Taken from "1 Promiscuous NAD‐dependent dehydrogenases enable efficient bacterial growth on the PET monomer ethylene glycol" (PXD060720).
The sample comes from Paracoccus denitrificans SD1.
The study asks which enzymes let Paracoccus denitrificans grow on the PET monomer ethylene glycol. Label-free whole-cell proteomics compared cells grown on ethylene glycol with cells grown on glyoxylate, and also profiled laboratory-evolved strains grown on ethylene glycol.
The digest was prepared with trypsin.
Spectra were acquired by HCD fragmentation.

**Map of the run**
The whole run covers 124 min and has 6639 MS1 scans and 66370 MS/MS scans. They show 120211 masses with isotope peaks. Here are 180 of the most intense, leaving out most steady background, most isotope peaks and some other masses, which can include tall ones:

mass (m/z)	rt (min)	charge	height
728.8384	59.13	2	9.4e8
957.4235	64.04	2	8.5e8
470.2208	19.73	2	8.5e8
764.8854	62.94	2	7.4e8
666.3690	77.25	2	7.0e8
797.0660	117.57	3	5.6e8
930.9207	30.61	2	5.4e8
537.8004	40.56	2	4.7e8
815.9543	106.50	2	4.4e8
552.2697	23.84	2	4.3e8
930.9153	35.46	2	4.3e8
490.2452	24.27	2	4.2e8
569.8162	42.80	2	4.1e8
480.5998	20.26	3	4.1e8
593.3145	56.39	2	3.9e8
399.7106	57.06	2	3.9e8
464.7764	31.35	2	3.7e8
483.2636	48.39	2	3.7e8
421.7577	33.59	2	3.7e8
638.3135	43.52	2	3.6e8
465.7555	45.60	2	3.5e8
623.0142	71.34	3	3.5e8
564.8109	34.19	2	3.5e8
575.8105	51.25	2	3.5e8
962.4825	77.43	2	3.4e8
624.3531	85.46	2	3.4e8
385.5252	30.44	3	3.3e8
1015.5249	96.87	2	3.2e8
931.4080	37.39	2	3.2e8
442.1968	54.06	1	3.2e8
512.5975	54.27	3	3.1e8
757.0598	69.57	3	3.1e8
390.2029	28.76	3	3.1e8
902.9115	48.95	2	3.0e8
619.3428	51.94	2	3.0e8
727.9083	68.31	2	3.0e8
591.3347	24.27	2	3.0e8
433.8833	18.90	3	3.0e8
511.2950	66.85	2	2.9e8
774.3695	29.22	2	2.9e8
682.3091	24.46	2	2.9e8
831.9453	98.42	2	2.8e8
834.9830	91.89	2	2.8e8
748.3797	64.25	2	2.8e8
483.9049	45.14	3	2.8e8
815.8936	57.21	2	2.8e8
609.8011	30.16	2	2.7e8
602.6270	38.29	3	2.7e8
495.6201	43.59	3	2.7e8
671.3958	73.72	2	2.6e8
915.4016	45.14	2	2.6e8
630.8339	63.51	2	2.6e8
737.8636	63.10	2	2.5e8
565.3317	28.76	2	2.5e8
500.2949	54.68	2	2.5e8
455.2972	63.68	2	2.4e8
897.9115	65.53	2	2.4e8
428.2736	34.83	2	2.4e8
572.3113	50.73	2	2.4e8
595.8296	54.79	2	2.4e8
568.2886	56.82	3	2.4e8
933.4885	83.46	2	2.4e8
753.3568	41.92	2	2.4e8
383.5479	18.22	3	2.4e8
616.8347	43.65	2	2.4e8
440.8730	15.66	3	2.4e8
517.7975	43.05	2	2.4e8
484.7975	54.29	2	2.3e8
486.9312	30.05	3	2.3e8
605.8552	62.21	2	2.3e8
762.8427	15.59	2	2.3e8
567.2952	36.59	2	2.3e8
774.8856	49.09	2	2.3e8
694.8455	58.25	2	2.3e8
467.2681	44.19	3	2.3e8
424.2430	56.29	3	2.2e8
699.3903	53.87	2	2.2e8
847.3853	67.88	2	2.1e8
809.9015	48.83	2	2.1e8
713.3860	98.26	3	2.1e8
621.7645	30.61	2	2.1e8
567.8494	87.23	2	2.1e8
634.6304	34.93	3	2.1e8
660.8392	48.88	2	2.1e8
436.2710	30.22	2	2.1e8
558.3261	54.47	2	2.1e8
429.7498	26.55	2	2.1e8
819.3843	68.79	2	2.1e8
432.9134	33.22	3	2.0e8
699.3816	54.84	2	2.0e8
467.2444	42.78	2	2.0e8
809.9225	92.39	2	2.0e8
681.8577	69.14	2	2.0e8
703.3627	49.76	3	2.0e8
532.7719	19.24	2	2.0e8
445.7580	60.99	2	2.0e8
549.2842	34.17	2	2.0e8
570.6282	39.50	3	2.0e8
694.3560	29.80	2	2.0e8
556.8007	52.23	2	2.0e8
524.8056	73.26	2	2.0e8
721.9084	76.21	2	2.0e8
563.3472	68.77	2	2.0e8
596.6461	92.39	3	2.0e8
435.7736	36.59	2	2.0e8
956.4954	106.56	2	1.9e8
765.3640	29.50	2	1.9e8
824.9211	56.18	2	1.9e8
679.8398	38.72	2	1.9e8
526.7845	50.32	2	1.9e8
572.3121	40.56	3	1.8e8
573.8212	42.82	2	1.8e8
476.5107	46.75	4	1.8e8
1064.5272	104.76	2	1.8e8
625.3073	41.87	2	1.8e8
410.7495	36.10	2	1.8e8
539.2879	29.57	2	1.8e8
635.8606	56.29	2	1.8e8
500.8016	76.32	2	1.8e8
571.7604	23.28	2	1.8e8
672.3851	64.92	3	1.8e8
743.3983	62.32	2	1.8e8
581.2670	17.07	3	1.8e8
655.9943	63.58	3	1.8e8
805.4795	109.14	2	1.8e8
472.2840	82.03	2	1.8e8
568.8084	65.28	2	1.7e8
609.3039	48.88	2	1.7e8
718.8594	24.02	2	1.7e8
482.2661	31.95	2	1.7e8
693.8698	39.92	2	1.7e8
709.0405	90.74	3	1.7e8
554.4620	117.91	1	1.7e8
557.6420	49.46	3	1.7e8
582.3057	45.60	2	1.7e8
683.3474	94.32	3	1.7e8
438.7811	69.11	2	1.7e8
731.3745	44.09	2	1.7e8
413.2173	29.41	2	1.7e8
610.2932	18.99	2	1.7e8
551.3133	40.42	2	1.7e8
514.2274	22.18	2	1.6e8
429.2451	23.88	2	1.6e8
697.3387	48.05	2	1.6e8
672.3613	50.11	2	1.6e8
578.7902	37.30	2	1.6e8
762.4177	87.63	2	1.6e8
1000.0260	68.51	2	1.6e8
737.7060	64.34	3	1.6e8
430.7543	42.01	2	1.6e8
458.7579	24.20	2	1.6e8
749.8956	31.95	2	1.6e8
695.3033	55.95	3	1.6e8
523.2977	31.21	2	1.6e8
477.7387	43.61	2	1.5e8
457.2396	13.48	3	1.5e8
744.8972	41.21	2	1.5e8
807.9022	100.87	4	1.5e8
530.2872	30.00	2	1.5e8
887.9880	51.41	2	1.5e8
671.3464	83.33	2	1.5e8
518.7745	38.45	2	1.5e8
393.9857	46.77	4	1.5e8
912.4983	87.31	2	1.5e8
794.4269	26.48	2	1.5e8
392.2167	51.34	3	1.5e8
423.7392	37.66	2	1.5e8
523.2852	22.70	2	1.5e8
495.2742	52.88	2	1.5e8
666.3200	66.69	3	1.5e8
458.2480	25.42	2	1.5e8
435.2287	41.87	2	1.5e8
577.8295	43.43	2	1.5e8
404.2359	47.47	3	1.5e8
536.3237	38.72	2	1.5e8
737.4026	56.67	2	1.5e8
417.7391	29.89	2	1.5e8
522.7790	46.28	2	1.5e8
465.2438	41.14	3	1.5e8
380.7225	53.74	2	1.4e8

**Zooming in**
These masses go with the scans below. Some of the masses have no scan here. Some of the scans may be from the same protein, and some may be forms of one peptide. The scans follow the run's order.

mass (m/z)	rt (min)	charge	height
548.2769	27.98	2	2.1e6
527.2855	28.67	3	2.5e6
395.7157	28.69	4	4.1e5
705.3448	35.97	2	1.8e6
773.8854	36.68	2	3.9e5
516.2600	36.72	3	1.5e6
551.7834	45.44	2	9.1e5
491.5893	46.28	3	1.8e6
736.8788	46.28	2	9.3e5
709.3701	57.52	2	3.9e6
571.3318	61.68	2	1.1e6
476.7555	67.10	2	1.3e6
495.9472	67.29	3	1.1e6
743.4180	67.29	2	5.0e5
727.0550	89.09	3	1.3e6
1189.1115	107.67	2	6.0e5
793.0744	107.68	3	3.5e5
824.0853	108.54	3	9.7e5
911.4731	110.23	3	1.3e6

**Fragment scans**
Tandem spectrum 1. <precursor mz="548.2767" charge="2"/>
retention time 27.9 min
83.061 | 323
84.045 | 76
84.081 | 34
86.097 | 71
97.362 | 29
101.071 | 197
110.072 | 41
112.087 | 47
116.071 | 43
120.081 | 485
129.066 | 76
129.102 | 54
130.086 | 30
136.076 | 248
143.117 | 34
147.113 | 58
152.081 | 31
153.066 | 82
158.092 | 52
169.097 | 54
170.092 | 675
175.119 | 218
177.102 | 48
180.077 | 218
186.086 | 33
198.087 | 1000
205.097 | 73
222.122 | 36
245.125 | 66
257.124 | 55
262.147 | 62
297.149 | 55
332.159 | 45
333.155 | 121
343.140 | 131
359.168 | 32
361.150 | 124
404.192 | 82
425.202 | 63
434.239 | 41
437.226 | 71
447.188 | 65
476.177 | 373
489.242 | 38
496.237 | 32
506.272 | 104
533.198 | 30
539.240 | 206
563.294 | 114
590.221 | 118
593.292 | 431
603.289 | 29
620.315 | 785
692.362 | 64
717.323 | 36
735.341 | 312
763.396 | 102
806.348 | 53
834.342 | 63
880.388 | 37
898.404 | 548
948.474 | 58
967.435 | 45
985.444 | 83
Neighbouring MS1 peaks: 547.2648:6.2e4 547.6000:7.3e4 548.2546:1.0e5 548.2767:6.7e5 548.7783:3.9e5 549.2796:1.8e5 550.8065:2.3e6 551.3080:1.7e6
Labelled peaks: imm(F) = 120.081; y5 = 593.292; imm(Y) = 136.076; imm(Q) = 101.071; b3 = 333.155; y7 = 763.396; b4 = 404.192; imm(Q-NH3) = 84.045; b2 = 205.097; y8-H2O++ = 437.226; PAYD internal = 447.188; y6 = 692.362; y3 = 425.202; y9 = 948.474; y1 = 147.113; GQA internal = 257.124; y5++ = 297.149; y1-H2O = 129.102; a2 = 177.102; PAY internal = 332.159; imm(K-NH3) = 84.081; y4 = 496.237; y1-NH3 = 130.086
Top candidate: FGQAVPAYDK (99%)

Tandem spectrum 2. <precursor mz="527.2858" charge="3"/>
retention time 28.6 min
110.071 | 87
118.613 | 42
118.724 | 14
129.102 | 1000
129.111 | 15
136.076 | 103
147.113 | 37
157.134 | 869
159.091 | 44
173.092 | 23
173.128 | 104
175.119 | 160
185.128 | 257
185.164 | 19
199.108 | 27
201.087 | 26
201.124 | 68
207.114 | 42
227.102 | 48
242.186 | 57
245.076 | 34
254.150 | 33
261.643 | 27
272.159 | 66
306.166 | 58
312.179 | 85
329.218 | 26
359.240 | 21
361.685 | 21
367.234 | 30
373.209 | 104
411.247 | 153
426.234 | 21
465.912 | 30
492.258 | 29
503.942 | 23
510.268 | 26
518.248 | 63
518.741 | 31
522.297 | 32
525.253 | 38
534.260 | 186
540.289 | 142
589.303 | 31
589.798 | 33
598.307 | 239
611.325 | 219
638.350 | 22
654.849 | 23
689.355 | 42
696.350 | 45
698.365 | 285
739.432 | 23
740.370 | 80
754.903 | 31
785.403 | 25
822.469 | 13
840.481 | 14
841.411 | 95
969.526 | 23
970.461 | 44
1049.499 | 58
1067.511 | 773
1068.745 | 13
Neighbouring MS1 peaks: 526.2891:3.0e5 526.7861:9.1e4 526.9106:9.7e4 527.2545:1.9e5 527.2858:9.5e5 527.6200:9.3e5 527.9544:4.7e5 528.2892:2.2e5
Labelled peaks: a2 = 157.134; y9 = 1067.511; y12++ = 698.365; b2 = 185.128; y10++ = 598.307; y5 = 611.325; y9++ = 534.260; y1 = 175.119; y3 = 411.247; y4 = 540.289; LS-CO internal = 173.128; y7 = 841.411; imm(H) = 110.071; y2 = 312.179; y6 = 740.370; LS internal = 201.124; b3 = 272.159; y9-H2O = 1049.499; y5++ = 306.166; LK internal = 242.186; PE internal = 227.102; y8 = 970.461; y12-H2O++ = 689.355; y9-H2O++ = 525.253; b3-H2O = 254.150; y10-NH3++ = 589.798; y10-H2O++ = 589.303; y13++ = 754.903; y12+++ = 465.912; b4-H2O = 367.234; y4-H2O++ = 261.643; PE-CO internal = 199.108; EA internal = 201.087; SLK internal = 329.218; EA-CO internal = 173.092; b7 = 739.432; b9 = 969.526; y11++ = 654.849; y6-H2O++ = 361.685; b8 = 840.481; b8-H2O = 822.469
Top candidate: ALSLKPETEAEVHR (99%)

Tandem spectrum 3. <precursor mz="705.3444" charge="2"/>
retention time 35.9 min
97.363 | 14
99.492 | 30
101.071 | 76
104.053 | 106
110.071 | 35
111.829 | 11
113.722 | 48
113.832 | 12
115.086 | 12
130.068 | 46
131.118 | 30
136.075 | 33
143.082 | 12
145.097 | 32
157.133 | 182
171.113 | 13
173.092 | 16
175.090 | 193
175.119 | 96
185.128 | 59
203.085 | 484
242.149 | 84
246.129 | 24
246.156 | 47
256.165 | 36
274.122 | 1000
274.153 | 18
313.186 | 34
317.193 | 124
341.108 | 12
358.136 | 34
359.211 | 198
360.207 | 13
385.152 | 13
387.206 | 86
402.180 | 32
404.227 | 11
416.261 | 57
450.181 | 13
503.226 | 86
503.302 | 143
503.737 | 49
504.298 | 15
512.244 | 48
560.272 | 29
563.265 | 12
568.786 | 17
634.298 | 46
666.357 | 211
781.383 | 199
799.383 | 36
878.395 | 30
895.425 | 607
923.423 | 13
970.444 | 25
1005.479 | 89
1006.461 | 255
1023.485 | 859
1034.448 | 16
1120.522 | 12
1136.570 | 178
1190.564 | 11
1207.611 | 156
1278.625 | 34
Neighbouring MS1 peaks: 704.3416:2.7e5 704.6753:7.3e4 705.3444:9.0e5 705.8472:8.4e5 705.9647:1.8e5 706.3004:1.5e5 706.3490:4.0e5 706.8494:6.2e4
Labelled peaks: b3 = 274.122; y9 = 1023.485; y8 = 895.425; b2 = 203.085; y9-NH3 = 1006.461; y6 = 666.357; y7 = 781.383; a4 = 359.211; a2 = 175.090; AI-CO internal = 157.133; y10 = 1136.570; y11 = 1207.611; y3 = 317.193; imm(M) = 104.053; y1 = 175.119; y9-H2O = 1005.479; b4 = 387.206; IQ internal = 242.149; imm(Q) = 101.071; AI internal = 185.128; y4 = 416.261; y9-NH3++ = 503.737; y9++ = 512.244; y2 = 246.156; AAI internal = 256.165; AIQ internal = 313.186; QND internal = 358.136; imm(Y) = 136.075; y8-NH3 = 878.395; y10-NH3++ = 560.272; a3 = 246.129; y10++ = 568.786; VA internal = 171.113; AA internal = 143.082; AA-CO internal = 115.086
Top candidate: MAAIQNDYSVAAR (99%)

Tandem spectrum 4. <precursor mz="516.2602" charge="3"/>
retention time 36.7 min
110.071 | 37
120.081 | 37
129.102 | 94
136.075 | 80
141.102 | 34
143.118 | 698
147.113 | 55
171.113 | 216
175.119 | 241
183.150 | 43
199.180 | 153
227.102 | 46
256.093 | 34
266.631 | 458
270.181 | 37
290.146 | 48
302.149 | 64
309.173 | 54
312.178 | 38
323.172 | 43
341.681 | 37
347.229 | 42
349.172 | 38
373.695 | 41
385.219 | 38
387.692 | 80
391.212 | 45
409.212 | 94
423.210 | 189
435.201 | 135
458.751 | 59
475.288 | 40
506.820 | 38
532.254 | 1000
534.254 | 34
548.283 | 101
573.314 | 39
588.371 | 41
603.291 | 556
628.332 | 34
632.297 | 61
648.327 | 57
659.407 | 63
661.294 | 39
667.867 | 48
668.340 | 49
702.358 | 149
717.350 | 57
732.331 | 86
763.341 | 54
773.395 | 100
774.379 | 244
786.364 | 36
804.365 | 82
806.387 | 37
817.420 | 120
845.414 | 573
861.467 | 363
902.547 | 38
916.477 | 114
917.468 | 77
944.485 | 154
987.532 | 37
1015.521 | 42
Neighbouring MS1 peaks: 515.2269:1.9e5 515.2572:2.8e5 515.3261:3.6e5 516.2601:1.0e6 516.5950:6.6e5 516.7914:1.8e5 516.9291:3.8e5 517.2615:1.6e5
Labelled peaks: y4 = 532.254; AV-CO internal = 143.118; b7 = 845.414; y5 = 603.291; y4++ = 266.631; b6 = 774.379; y1 = 175.119; AV internal = 171.113; b7++ = 423.210; b8 = 944.485; y6 = 702.358; y3 = 435.201; a7 = 817.420; b4 = 548.283; y7 = 773.395; imm(Y) = 136.075; b6++ = 387.692; y5++ = 302.149; y12++ = 717.350; PE internal = 227.102; b5++ = 323.172; b9 = 1015.521; b3 = 385.219; a9 = 987.532
Top candidate: LDRYPEAVAPMER (99%)

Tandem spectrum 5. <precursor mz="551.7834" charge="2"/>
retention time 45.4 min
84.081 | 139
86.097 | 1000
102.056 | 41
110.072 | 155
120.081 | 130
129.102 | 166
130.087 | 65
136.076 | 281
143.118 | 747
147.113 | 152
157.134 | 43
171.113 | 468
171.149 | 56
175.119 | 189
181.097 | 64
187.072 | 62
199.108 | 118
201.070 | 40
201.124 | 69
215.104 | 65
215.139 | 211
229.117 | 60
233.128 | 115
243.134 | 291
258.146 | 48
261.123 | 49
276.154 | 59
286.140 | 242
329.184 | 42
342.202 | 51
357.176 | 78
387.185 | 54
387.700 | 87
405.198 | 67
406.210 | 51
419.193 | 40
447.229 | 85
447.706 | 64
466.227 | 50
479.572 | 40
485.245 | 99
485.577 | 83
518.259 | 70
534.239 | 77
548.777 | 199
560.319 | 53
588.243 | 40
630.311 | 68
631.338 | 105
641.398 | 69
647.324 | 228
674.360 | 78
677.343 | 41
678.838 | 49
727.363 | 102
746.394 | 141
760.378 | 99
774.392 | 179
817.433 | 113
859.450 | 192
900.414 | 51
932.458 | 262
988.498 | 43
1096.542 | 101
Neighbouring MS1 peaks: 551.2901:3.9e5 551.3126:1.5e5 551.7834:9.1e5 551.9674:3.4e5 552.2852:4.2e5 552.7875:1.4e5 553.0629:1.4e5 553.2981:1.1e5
Labelled peaks: imm(L/I) = 86.097; a2 = 143.118; b2 = 171.113; LE internal = 243.134; y8 = 932.458; b3 = 286.140; y5 = 647.324; LE-CO internal = 215.139; y1-H2O = 129.102; y1 = 147.113; y6 = 746.394; imm(K-NH3) = 84.081; y7 = 817.433; b4 = 357.176; y4 = 534.239; LD-CO internal = 201.124; y3 = 405.198; y1-NH3 = 130.087; DA internal = 187.072; LD internal = 229.117; y2 = 276.154; y3-H2O = 387.185; VLE internal = 342.202; a3 = 258.146; a4 = 329.184; imm(E) = 102.056
Top candidate: GLDAVLEEEK (99%)

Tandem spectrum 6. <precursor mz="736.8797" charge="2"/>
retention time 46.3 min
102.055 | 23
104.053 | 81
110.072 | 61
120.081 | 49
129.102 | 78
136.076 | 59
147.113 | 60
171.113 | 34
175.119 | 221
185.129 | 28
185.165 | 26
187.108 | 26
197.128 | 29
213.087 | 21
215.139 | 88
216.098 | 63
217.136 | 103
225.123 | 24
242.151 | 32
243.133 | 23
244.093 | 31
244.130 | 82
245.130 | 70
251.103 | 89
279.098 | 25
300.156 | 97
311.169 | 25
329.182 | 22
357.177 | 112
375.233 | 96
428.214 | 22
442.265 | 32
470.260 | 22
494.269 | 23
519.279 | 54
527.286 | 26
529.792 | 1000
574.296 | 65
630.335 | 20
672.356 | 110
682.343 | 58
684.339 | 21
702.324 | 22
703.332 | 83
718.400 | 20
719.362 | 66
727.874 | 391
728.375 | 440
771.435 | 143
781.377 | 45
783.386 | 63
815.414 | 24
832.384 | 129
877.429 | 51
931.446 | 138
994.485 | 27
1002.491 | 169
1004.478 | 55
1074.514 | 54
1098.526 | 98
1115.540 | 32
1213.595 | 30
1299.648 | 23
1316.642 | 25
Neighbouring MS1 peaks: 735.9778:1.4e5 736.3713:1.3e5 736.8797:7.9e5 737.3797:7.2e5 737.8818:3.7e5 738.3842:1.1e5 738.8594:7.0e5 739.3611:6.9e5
Labelled peaks: y9++ = 529.792; prec-NH3++ = 728.375; prec-H2O++ = 727.874; y1 = 175.119; y7 = 771.435; y12++ = 672.356; b10 = 1098.526; b3 = 300.156; y3 = 375.233; a2 = 215.139; imm(M) = 104.053; LG internal = 171.113; y11-NH3 = 1213.595; PV internal = 197.128; b2-H2O = 225.123; a1 = 102.055; b2 = 243.133; b6 = 702.324; y6-NH3++ = 329.182
Top candidate: ELGDMRPVAELSR (99%)

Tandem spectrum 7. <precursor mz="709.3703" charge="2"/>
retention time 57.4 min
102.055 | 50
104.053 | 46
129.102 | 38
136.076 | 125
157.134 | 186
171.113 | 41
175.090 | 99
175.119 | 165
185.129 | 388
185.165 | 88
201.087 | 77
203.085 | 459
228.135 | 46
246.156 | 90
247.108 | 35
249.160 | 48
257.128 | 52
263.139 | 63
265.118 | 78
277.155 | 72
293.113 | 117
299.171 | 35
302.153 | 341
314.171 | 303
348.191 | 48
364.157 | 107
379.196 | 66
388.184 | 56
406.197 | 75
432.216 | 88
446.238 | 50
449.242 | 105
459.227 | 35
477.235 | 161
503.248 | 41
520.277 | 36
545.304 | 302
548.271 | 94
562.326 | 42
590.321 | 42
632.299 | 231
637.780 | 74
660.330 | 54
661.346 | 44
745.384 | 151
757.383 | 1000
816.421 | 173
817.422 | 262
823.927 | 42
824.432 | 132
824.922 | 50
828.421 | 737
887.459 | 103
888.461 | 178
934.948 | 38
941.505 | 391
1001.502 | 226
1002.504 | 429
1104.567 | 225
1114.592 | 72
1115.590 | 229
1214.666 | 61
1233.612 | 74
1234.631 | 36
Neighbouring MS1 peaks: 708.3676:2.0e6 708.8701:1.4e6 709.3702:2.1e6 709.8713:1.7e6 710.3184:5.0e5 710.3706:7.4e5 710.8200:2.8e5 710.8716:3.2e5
Labelled peaks: y7 = 757.383; y8 = 828.421; y9 = 941.505; b2 = 185.129; b3 = 314.171; y5 = 545.304; y10 = 1104.567; a2 = 157.134; y1 = 175.119; b4 = 477.235; imm(Y) = 136.076; EY internal = 293.113; a4 = 449.242; y2 = 246.156; y4 = 432.216; EY-CO internal = 265.118; AE internal = 201.087; y8-NH3++ = 406.197; y11 = 1233.612; YL internal = 277.155; y7++ = 379.196; y6 = 660.330; imm(E) = 102.055; YLA internal = 348.191; YL-CO internal = 249.160; b5 = 590.321; a5 = 562.326; LG internal = 171.113; b4-H2O = 459.227
Top candidate: LAEYLAPDLGEAR (99%)

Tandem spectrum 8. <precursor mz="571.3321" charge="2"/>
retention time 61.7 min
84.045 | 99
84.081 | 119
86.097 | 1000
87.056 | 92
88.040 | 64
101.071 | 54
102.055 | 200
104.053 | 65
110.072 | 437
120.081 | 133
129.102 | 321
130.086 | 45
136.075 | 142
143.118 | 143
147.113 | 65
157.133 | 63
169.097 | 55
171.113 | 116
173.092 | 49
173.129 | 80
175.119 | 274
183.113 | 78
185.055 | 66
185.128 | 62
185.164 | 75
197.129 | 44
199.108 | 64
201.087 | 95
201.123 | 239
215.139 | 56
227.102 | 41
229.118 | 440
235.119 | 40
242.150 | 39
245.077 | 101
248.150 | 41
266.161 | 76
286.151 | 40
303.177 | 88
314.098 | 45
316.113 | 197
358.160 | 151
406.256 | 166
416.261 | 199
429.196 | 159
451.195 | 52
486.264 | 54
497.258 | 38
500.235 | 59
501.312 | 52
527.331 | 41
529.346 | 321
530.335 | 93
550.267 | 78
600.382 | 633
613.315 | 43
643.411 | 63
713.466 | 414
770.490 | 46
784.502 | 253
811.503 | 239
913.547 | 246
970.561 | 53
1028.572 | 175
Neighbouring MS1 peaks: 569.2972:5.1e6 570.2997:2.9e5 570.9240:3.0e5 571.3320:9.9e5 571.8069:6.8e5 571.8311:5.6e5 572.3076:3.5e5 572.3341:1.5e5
Labelled peaks: imm(L/I) = 86.097; y5 = 600.382; b2 = 229.118; y6 = 713.466; y4 = 529.346; y1 = 175.119; y7 = 784.502; y8 = 913.547; a2 = 201.123; imm(E) = 102.055; y3 = 416.261; DEA internal = 316.113; y9 = 1028.572; b4 = 429.196; b3 = 358.160; DE internal = 245.077; imm(E-H2O) = 84.045; EA internal = 201.087; y2 = 303.177; imm(D) = 88.040; AL-CO internal = 157.133; AL internal = 185.128; imm(Q) = 101.071; EA-CO internal = 173.092; b6 = 613.315; y2-NH3 = 286.151; IQ internal = 242.150
Top candidate: LDEALALIQR (99%)

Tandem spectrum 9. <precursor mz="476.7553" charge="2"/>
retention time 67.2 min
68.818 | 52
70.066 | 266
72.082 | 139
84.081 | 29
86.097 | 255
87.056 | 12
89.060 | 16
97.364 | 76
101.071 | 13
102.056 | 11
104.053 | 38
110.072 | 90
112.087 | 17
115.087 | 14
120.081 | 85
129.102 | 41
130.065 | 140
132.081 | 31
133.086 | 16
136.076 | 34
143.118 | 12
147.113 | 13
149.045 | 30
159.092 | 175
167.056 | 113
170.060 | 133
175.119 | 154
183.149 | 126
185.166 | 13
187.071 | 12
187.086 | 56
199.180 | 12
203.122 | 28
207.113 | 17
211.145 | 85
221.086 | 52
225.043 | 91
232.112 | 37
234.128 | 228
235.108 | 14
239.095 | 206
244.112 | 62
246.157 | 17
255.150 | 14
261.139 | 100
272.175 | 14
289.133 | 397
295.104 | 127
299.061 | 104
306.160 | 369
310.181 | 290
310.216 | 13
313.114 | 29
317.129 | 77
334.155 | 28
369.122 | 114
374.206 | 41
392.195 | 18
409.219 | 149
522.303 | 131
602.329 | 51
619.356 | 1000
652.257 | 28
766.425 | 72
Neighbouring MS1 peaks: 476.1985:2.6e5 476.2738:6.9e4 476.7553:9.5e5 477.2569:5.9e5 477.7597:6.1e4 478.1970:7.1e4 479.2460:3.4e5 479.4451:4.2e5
Labelled peaks: y5 = 619.356; a2 = 306.160; y5++ = 310.181; imm(P) = 70.066; imm(L/I) = 86.097; imm(W) = 159.092; y1 = 175.119; y3 = 409.219; y4 = 522.303; PL-CO internal = 183.149; PL internal = 211.145; imm(F) = 120.081; y6 = 766.425; y5-NH3 = 602.329; PLY internal = 374.206; imm(Y) = 136.076; b2 = 334.155; y3-NH3 = 392.195; imm(R-NH3) = 112.087; YA-CO internal = 207.113; y2 = 246.157; YA internal = 235.108
Top candidate: WFPLYAR (99%)

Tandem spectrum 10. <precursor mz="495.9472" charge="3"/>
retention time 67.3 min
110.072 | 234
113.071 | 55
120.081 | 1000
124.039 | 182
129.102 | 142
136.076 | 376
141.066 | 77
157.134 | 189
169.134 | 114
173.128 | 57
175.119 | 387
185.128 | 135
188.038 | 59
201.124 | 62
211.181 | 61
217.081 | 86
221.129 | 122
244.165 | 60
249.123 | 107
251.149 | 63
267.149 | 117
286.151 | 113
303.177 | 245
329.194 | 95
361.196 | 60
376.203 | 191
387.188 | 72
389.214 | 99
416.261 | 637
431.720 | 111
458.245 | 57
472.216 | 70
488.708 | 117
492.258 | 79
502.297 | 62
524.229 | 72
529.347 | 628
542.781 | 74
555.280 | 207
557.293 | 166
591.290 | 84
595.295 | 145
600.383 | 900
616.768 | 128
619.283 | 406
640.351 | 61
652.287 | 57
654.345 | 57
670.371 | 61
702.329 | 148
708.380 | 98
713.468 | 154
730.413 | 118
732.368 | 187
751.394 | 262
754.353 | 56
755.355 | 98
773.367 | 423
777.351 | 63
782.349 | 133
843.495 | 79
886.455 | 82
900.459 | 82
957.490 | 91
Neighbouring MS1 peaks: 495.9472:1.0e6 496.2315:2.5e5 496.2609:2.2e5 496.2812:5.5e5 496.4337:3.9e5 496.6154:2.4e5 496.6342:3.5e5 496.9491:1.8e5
Against scan 8, this peptide measures about 344.17 Da heavier. Shared peaks include scan 8's y1, y2, y3, y4, y5 and y6. Shifted by that mass: that scan's b3 to 702.329 (b6 here), b4 to 773.367 (b7 here), b6 to 957.490 (b9 here).
Labelled peaks: y5 = 600.383; y3 = 416.261; y4 = 529.347; b7 = 773.367; y1 = 175.119; y2 = 303.177; b5-H2O = 555.280; y6 = 713.468; b6 = 702.329; y2-NH3 = 286.151; b7-H2O = 755.355; b9 = 957.490; b2 = 217.081; b8 = 886.455; b7++ = 387.188
Top candidate: SEKLDEALALIQR (99%)

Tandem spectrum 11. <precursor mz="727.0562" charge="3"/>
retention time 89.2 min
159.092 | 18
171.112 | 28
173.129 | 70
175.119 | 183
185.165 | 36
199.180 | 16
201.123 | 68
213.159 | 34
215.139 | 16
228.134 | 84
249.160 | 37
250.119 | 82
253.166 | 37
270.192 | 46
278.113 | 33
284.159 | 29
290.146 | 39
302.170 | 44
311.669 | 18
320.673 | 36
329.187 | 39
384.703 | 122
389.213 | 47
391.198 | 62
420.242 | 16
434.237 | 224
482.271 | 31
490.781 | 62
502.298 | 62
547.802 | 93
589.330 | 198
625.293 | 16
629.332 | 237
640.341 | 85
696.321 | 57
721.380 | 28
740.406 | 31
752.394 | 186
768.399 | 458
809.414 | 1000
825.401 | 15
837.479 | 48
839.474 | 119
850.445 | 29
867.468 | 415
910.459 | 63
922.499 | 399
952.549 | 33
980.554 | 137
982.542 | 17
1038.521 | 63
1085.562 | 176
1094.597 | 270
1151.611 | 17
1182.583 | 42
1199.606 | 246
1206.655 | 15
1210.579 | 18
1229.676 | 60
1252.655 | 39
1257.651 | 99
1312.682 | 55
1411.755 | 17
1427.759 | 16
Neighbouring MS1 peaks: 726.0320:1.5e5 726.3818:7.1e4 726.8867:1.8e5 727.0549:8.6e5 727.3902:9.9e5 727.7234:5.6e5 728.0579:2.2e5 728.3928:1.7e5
Labelled peaks: y7 = 809.414; b7 = 768.399; b8 = 867.468; y8 = 922.499; b10 = 1094.597; y10 = 1199.606; b11++ = 629.332; b8++ = 434.237; y5 = 589.330; y6 = 752.394; y1 = 175.119; y9 = 1085.562; b9 = 980.554; b7++ = 384.703; a8 = 839.474; b11 = 1257.651; b10++ = 547.802; b6 = 640.341; QV internal = 228.134; NY-CO internal = 250.119; b9++ = 490.781; LNY internal = 391.198; y4 = 502.298; y11 = 1312.682; y3 = 389.213; b2 = 270.192; y10-NH3 = 1182.583; y2 = 290.146; b2-NH3 = 253.166; b6++ = 320.673; VL-CO internal = 185.165; VL internal = 213.159; NY internal = 278.113; b4 = 482.271; a7 = 740.406; b8-NH3 = 850.445; LG internal = 171.112; prec-NH3+++ = 721.380; b6-H2O++ = 311.669; y12 = 1411.755; b13 = 1427.759
Top candidate: IRPDSAQVLNYLGYSLVDR (99%)
Probable co-eluting peptide: TVTLQTLAESFSR, 2+, precursor 726.89. Ions: b2 = 201.123; b3 = 302.170; y5 = 625.293; y8 = 910.459; y9 = 1038.521; y10 = 1151.611; y11 = 1252.655

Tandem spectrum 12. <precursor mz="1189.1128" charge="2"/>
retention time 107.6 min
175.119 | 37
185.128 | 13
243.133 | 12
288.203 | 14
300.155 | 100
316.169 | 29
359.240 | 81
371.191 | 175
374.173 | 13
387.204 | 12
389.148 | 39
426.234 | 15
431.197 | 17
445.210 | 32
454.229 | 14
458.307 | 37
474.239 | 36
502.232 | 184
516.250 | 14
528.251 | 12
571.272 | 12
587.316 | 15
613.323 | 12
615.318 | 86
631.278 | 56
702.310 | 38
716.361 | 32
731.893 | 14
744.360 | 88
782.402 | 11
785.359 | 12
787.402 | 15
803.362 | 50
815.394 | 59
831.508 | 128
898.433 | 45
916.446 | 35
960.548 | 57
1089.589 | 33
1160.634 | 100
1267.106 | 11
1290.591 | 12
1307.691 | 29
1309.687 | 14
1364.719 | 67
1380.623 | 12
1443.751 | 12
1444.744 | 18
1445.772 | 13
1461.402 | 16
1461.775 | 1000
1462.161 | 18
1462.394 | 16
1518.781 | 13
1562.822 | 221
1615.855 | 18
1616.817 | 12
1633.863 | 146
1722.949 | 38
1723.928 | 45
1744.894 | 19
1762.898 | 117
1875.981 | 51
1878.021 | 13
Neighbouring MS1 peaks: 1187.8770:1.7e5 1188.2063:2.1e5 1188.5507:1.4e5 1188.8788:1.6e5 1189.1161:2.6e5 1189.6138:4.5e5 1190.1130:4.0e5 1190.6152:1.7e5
Labelled peaks: y13 = 1461.775; y14 = 1562.822; b5 = 502.232; b4 = 371.191; y15 = 1633.863; y7 = 831.508; y16 = 1762.898; b3 = 300.155; y10 = 1160.634; b7 = 744.360; b6 = 615.318; y3 = 359.240; y12 = 1364.719; b8 = 815.394; y8 = 960.548; y17 = 1875.981; b9-H2O = 898.433; y1 = 175.119; y4 = 458.307; a5 = 474.239; b9 = 916.446; y9 = 1089.589; AMLE internal = 445.210; a7 = 716.361; IAM internal = 316.169; y11 = 1307.691; y16-H2O = 1744.894; y15-H2O = 1615.855; y13-NH3 = 1444.744; a8 = 787.402; y2 = 288.203; MLE internal = 374.173; AI internal = 185.128; AIAM internal = 387.204; y13-H2O = 1443.751; y15-NH3 = 1616.817; LE internal = 243.133
Top candidate: DAIAMLEATPGFAEEPYLVALR (99%)

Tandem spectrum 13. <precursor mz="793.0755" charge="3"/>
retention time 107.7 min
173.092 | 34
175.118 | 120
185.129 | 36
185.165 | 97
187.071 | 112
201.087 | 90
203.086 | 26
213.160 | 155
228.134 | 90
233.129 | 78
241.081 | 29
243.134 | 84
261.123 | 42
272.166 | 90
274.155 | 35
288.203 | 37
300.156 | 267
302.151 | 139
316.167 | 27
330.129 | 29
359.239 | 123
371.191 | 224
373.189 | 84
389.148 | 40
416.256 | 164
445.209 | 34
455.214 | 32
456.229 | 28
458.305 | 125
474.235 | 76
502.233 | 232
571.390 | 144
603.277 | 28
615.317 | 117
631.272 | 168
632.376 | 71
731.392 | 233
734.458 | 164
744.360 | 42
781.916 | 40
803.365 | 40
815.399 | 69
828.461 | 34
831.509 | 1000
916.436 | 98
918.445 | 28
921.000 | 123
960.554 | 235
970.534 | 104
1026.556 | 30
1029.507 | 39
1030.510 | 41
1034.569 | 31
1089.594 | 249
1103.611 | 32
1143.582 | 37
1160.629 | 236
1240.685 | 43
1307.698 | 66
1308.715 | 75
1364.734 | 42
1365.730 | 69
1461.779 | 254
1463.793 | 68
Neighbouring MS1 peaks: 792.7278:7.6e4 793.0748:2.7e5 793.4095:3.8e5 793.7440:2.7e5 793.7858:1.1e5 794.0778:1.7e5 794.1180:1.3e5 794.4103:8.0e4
The same neutral mass as scan 12, at another charge and at about the same time. The peaks in common include that scan's y4, y7, y8, y9, y10, y11, y12 and y13.
Labelled peaks: y7 = 831.509; b3 = 300.156; y13 = 1461.779; y9 = 1089.594; y10 = 1160.629; y8 = 960.554; y13++ = 731.392; b5 = 502.233; b4 = 371.191; PGFAEE internal = 631.272; y7++ = 416.256; y6 = 734.458; LV internal = 213.160; y5 = 571.390; PGF internal = 302.151; y4 = 458.305; y3 = 359.239; y1 = 175.118; b6 = 615.317; b2 = 187.071; b9 = 916.436; LV-CO internal = 185.165; EA internal = 201.087; LE internal = 243.134; PGFA internal = 373.189; PY-CO internal = 233.129; a5 = 474.235; y12 M+1 = 1365.730; b8 = 815.399; y11 = 1307.698; b7 = 744.360; y12 = 1364.734; PY internal = 261.123; y14++ = 781.916; y2 = 288.203; AI internal = 185.129; AMLE internal = 445.209; AT internal = 173.092; AEE internal = 330.129; IAM internal = 316.167; AM internal = 203.086
Top candidate: DAIAMLEATPGFAEEPYLVALR (99%)

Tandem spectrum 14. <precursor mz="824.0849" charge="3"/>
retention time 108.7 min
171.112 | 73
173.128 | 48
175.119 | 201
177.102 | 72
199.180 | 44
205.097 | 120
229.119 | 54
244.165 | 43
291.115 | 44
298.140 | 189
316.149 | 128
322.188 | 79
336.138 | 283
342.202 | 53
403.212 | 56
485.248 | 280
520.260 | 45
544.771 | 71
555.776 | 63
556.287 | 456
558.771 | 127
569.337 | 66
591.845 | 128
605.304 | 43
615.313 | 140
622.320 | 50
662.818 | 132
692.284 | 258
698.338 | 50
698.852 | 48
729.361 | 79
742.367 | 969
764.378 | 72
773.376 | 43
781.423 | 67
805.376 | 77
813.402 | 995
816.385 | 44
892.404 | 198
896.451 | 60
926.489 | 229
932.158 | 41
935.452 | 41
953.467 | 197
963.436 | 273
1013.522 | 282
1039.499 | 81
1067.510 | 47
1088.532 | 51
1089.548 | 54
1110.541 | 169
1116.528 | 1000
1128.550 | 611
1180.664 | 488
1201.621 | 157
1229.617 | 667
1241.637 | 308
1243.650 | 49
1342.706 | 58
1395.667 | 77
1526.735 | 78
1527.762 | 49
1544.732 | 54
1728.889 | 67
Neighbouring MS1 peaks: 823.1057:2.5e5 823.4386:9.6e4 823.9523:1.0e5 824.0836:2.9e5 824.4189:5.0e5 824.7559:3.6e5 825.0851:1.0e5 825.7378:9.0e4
Labelled peaks: b10 = 1116.528; y6 = 813.402; y5 = 742.367; b11 = 1229.617; y9 = 1128.550; y4 = 556.287; y10 = 1241.637; y8 = 1013.522; y3 = 485.248; y7 = 926.489; y1 = 175.119; b9 = 953.467; LDS-H2O internal = 298.140; y9-H2O = 1110.541; a11 = 1201.621; b11++ = 615.313; LDS internal = 316.149; b10++ = 558.771; y2 = 322.188; b13++ = 729.361; b14-H2O = 1526.735; b2 = 171.112; b14-NH3++ = 764.378; b7 = 781.423; b16 = 1728.889; b5 = 569.337; y9-H2O++ = 555.776; b8 = 896.451; b12 = 1342.706; VE internal = 229.119; VEL internal = 342.202; a10 = 1088.532; b9-H2O = 935.452
Top candidate: AVELRPDDGYILDSLAWAYFR (99%)

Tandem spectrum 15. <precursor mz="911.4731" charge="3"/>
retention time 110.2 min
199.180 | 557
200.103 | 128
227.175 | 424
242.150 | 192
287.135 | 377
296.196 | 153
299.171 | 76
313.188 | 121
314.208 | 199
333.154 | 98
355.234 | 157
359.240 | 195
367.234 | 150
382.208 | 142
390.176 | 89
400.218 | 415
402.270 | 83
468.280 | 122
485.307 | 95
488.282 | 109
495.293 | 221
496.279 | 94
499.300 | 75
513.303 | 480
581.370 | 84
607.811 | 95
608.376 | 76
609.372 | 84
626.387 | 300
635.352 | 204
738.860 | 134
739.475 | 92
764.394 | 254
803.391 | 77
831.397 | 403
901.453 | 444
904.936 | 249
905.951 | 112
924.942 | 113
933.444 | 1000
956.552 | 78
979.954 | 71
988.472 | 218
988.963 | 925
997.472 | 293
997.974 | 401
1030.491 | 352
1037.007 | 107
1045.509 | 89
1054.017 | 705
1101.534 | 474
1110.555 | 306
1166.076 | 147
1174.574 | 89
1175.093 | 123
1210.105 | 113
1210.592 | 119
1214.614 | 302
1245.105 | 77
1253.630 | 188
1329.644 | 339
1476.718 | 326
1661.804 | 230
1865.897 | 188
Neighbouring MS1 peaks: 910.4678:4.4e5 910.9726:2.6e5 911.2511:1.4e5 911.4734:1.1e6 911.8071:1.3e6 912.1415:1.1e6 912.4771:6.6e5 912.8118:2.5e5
Labelled peaks: y16++ = 933.444; y17-NH3++ = 988.963; y18++ = 1054.017; a2 = 199.180; b5 = 513.303; y9 = 1101.534; y7 = 901.453; b2 = 227.175; LSAQ internal = 400.218; y14++ = 831.397; y17++ M+1 = 997.974; SAQ internal = 287.135; y8 = 1030.491; y11 = 1329.644; y12 = 1476.718; y19++ = 1110.555; y10 = 1214.614; b6 = 626.387; y17++ = 997.472; y6 = 764.394; y15++ = 904.936; y14 = 1661.804; b5-H2O = 495.293; y17-H2O++ = 988.472; y5 = 635.352; b3 = 314.208; y3 = 359.240; QL internal = 242.150; y16 = 1865.897; y22++ = 1253.630; QLL internal = 355.234; b3-H2O = 296.196; b4-H2O = 367.234; y20-NH3++ = 1166.076; y12++ = 738.860; AQ internal = 200.103; AQL internal = 313.188; y16-NH3++ = 924.942; y21++ = 1210.105; y4 = 488.282; QGF internal = 333.154; a5 = 485.307; y10++ = 607.811; b5-NH3 = 496.279; b7 = 739.475; QGFG internal = 390.176; y18-NH3++ = 1045.509; y20++ = 1174.574; y22-NH3++ = 1245.105; LQG internal = 299.171; b6-H2O = 608.376
Top candidate: LLSAQLLQGFGQFDLAEHEFEALR (99%)

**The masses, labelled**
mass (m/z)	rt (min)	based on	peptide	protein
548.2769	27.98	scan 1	FGQAVPAYDK	Tetratricopeptide TPR_2 repeat protein (A1AZ44)
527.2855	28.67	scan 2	ALSLKPETEAEVHR	Tetratricopeptide TPR_2 repeat protein (A1AZ44)
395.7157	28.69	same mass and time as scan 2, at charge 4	ALSLKPETEAEVHR	Tetratricopeptide TPR_2 repeat protein (A1AZ44)
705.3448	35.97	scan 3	MAAIQNDYSVAAR	Tetratricopeptide TPR_2 repeat protein (A1AZ44)
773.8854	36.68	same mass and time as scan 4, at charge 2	LDRYPEAVAPMER	Tetratricopeptide TPR_2 repeat protein (A1AZ44)
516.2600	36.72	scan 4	LDRYPEAVAPMER	Tetratricopeptide TPR_2 repeat protein (A1AZ44)
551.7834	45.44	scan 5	GLDAVLEEEK	Tetratricopeptide TPR_2 repeat protein (A1AZ44)
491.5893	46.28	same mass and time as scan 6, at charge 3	ELGDMRPVAELSR	Tetratricopeptide TPR_2 repeat protein (A1AZ44)
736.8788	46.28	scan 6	ELGDMRPVAELSR	Tetratricopeptide TPR_2 repeat protein (A1AZ44)
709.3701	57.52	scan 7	LAEYLAPDLGEAR	Tetratricopeptide TPR_2 repeat protein (A1AZ44)
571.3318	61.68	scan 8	LDEALALIQR	Tetratricopeptide TPR_2 repeat protein (A1AZ44)
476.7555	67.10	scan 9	WFPLYAR	Tetratricopeptide TPR_2 repeat protein (A1AZ44)
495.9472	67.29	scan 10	SEKLDEALALIQR	Tetratricopeptide TPR_2 repeat protein (A1AZ44)
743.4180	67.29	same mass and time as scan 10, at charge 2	SEKLDEALALIQR	Tetratricopeptide TPR_2 repeat protein (A1AZ44)
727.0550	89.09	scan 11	IRPDSAQVLNYLGYSLVDR	Tetratricopeptide TPR_2 repeat protein (A1AZ44)
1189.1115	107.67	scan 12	DAIAMLEATPGFAEEPYLVALR	Tetratricopeptide TPR_2 repeat protein (A1AZ44)
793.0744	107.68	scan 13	DAIAMLEATPGFAEEPYLVALR	Tetratricopeptide TPR_2 repeat protein (A1AZ44)
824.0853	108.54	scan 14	AVELRPDDGYILDSLAWAYFR	Tetratricopeptide TPR_2 repeat protein (A1AZ44)
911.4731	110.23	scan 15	LLSAQLLQGFGQFDLAEHEFEALR	Tetratricopeptide TPR_2 repeat protein (A1AZ44)

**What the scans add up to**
- Scans 1, 2, 3, 4, 5, 6, 7, 8, 9, 10, 11, 12, 13, 14 and 15: 14 peptides of Tetratricopeptide TPR_2 repeat protein (Pden_0424, A1AZ44). These scans cover residues 97-109, 280-301, 349-398, 442-451, 465-471, 494-559, 594-607 and 615-624 of its 642 residues.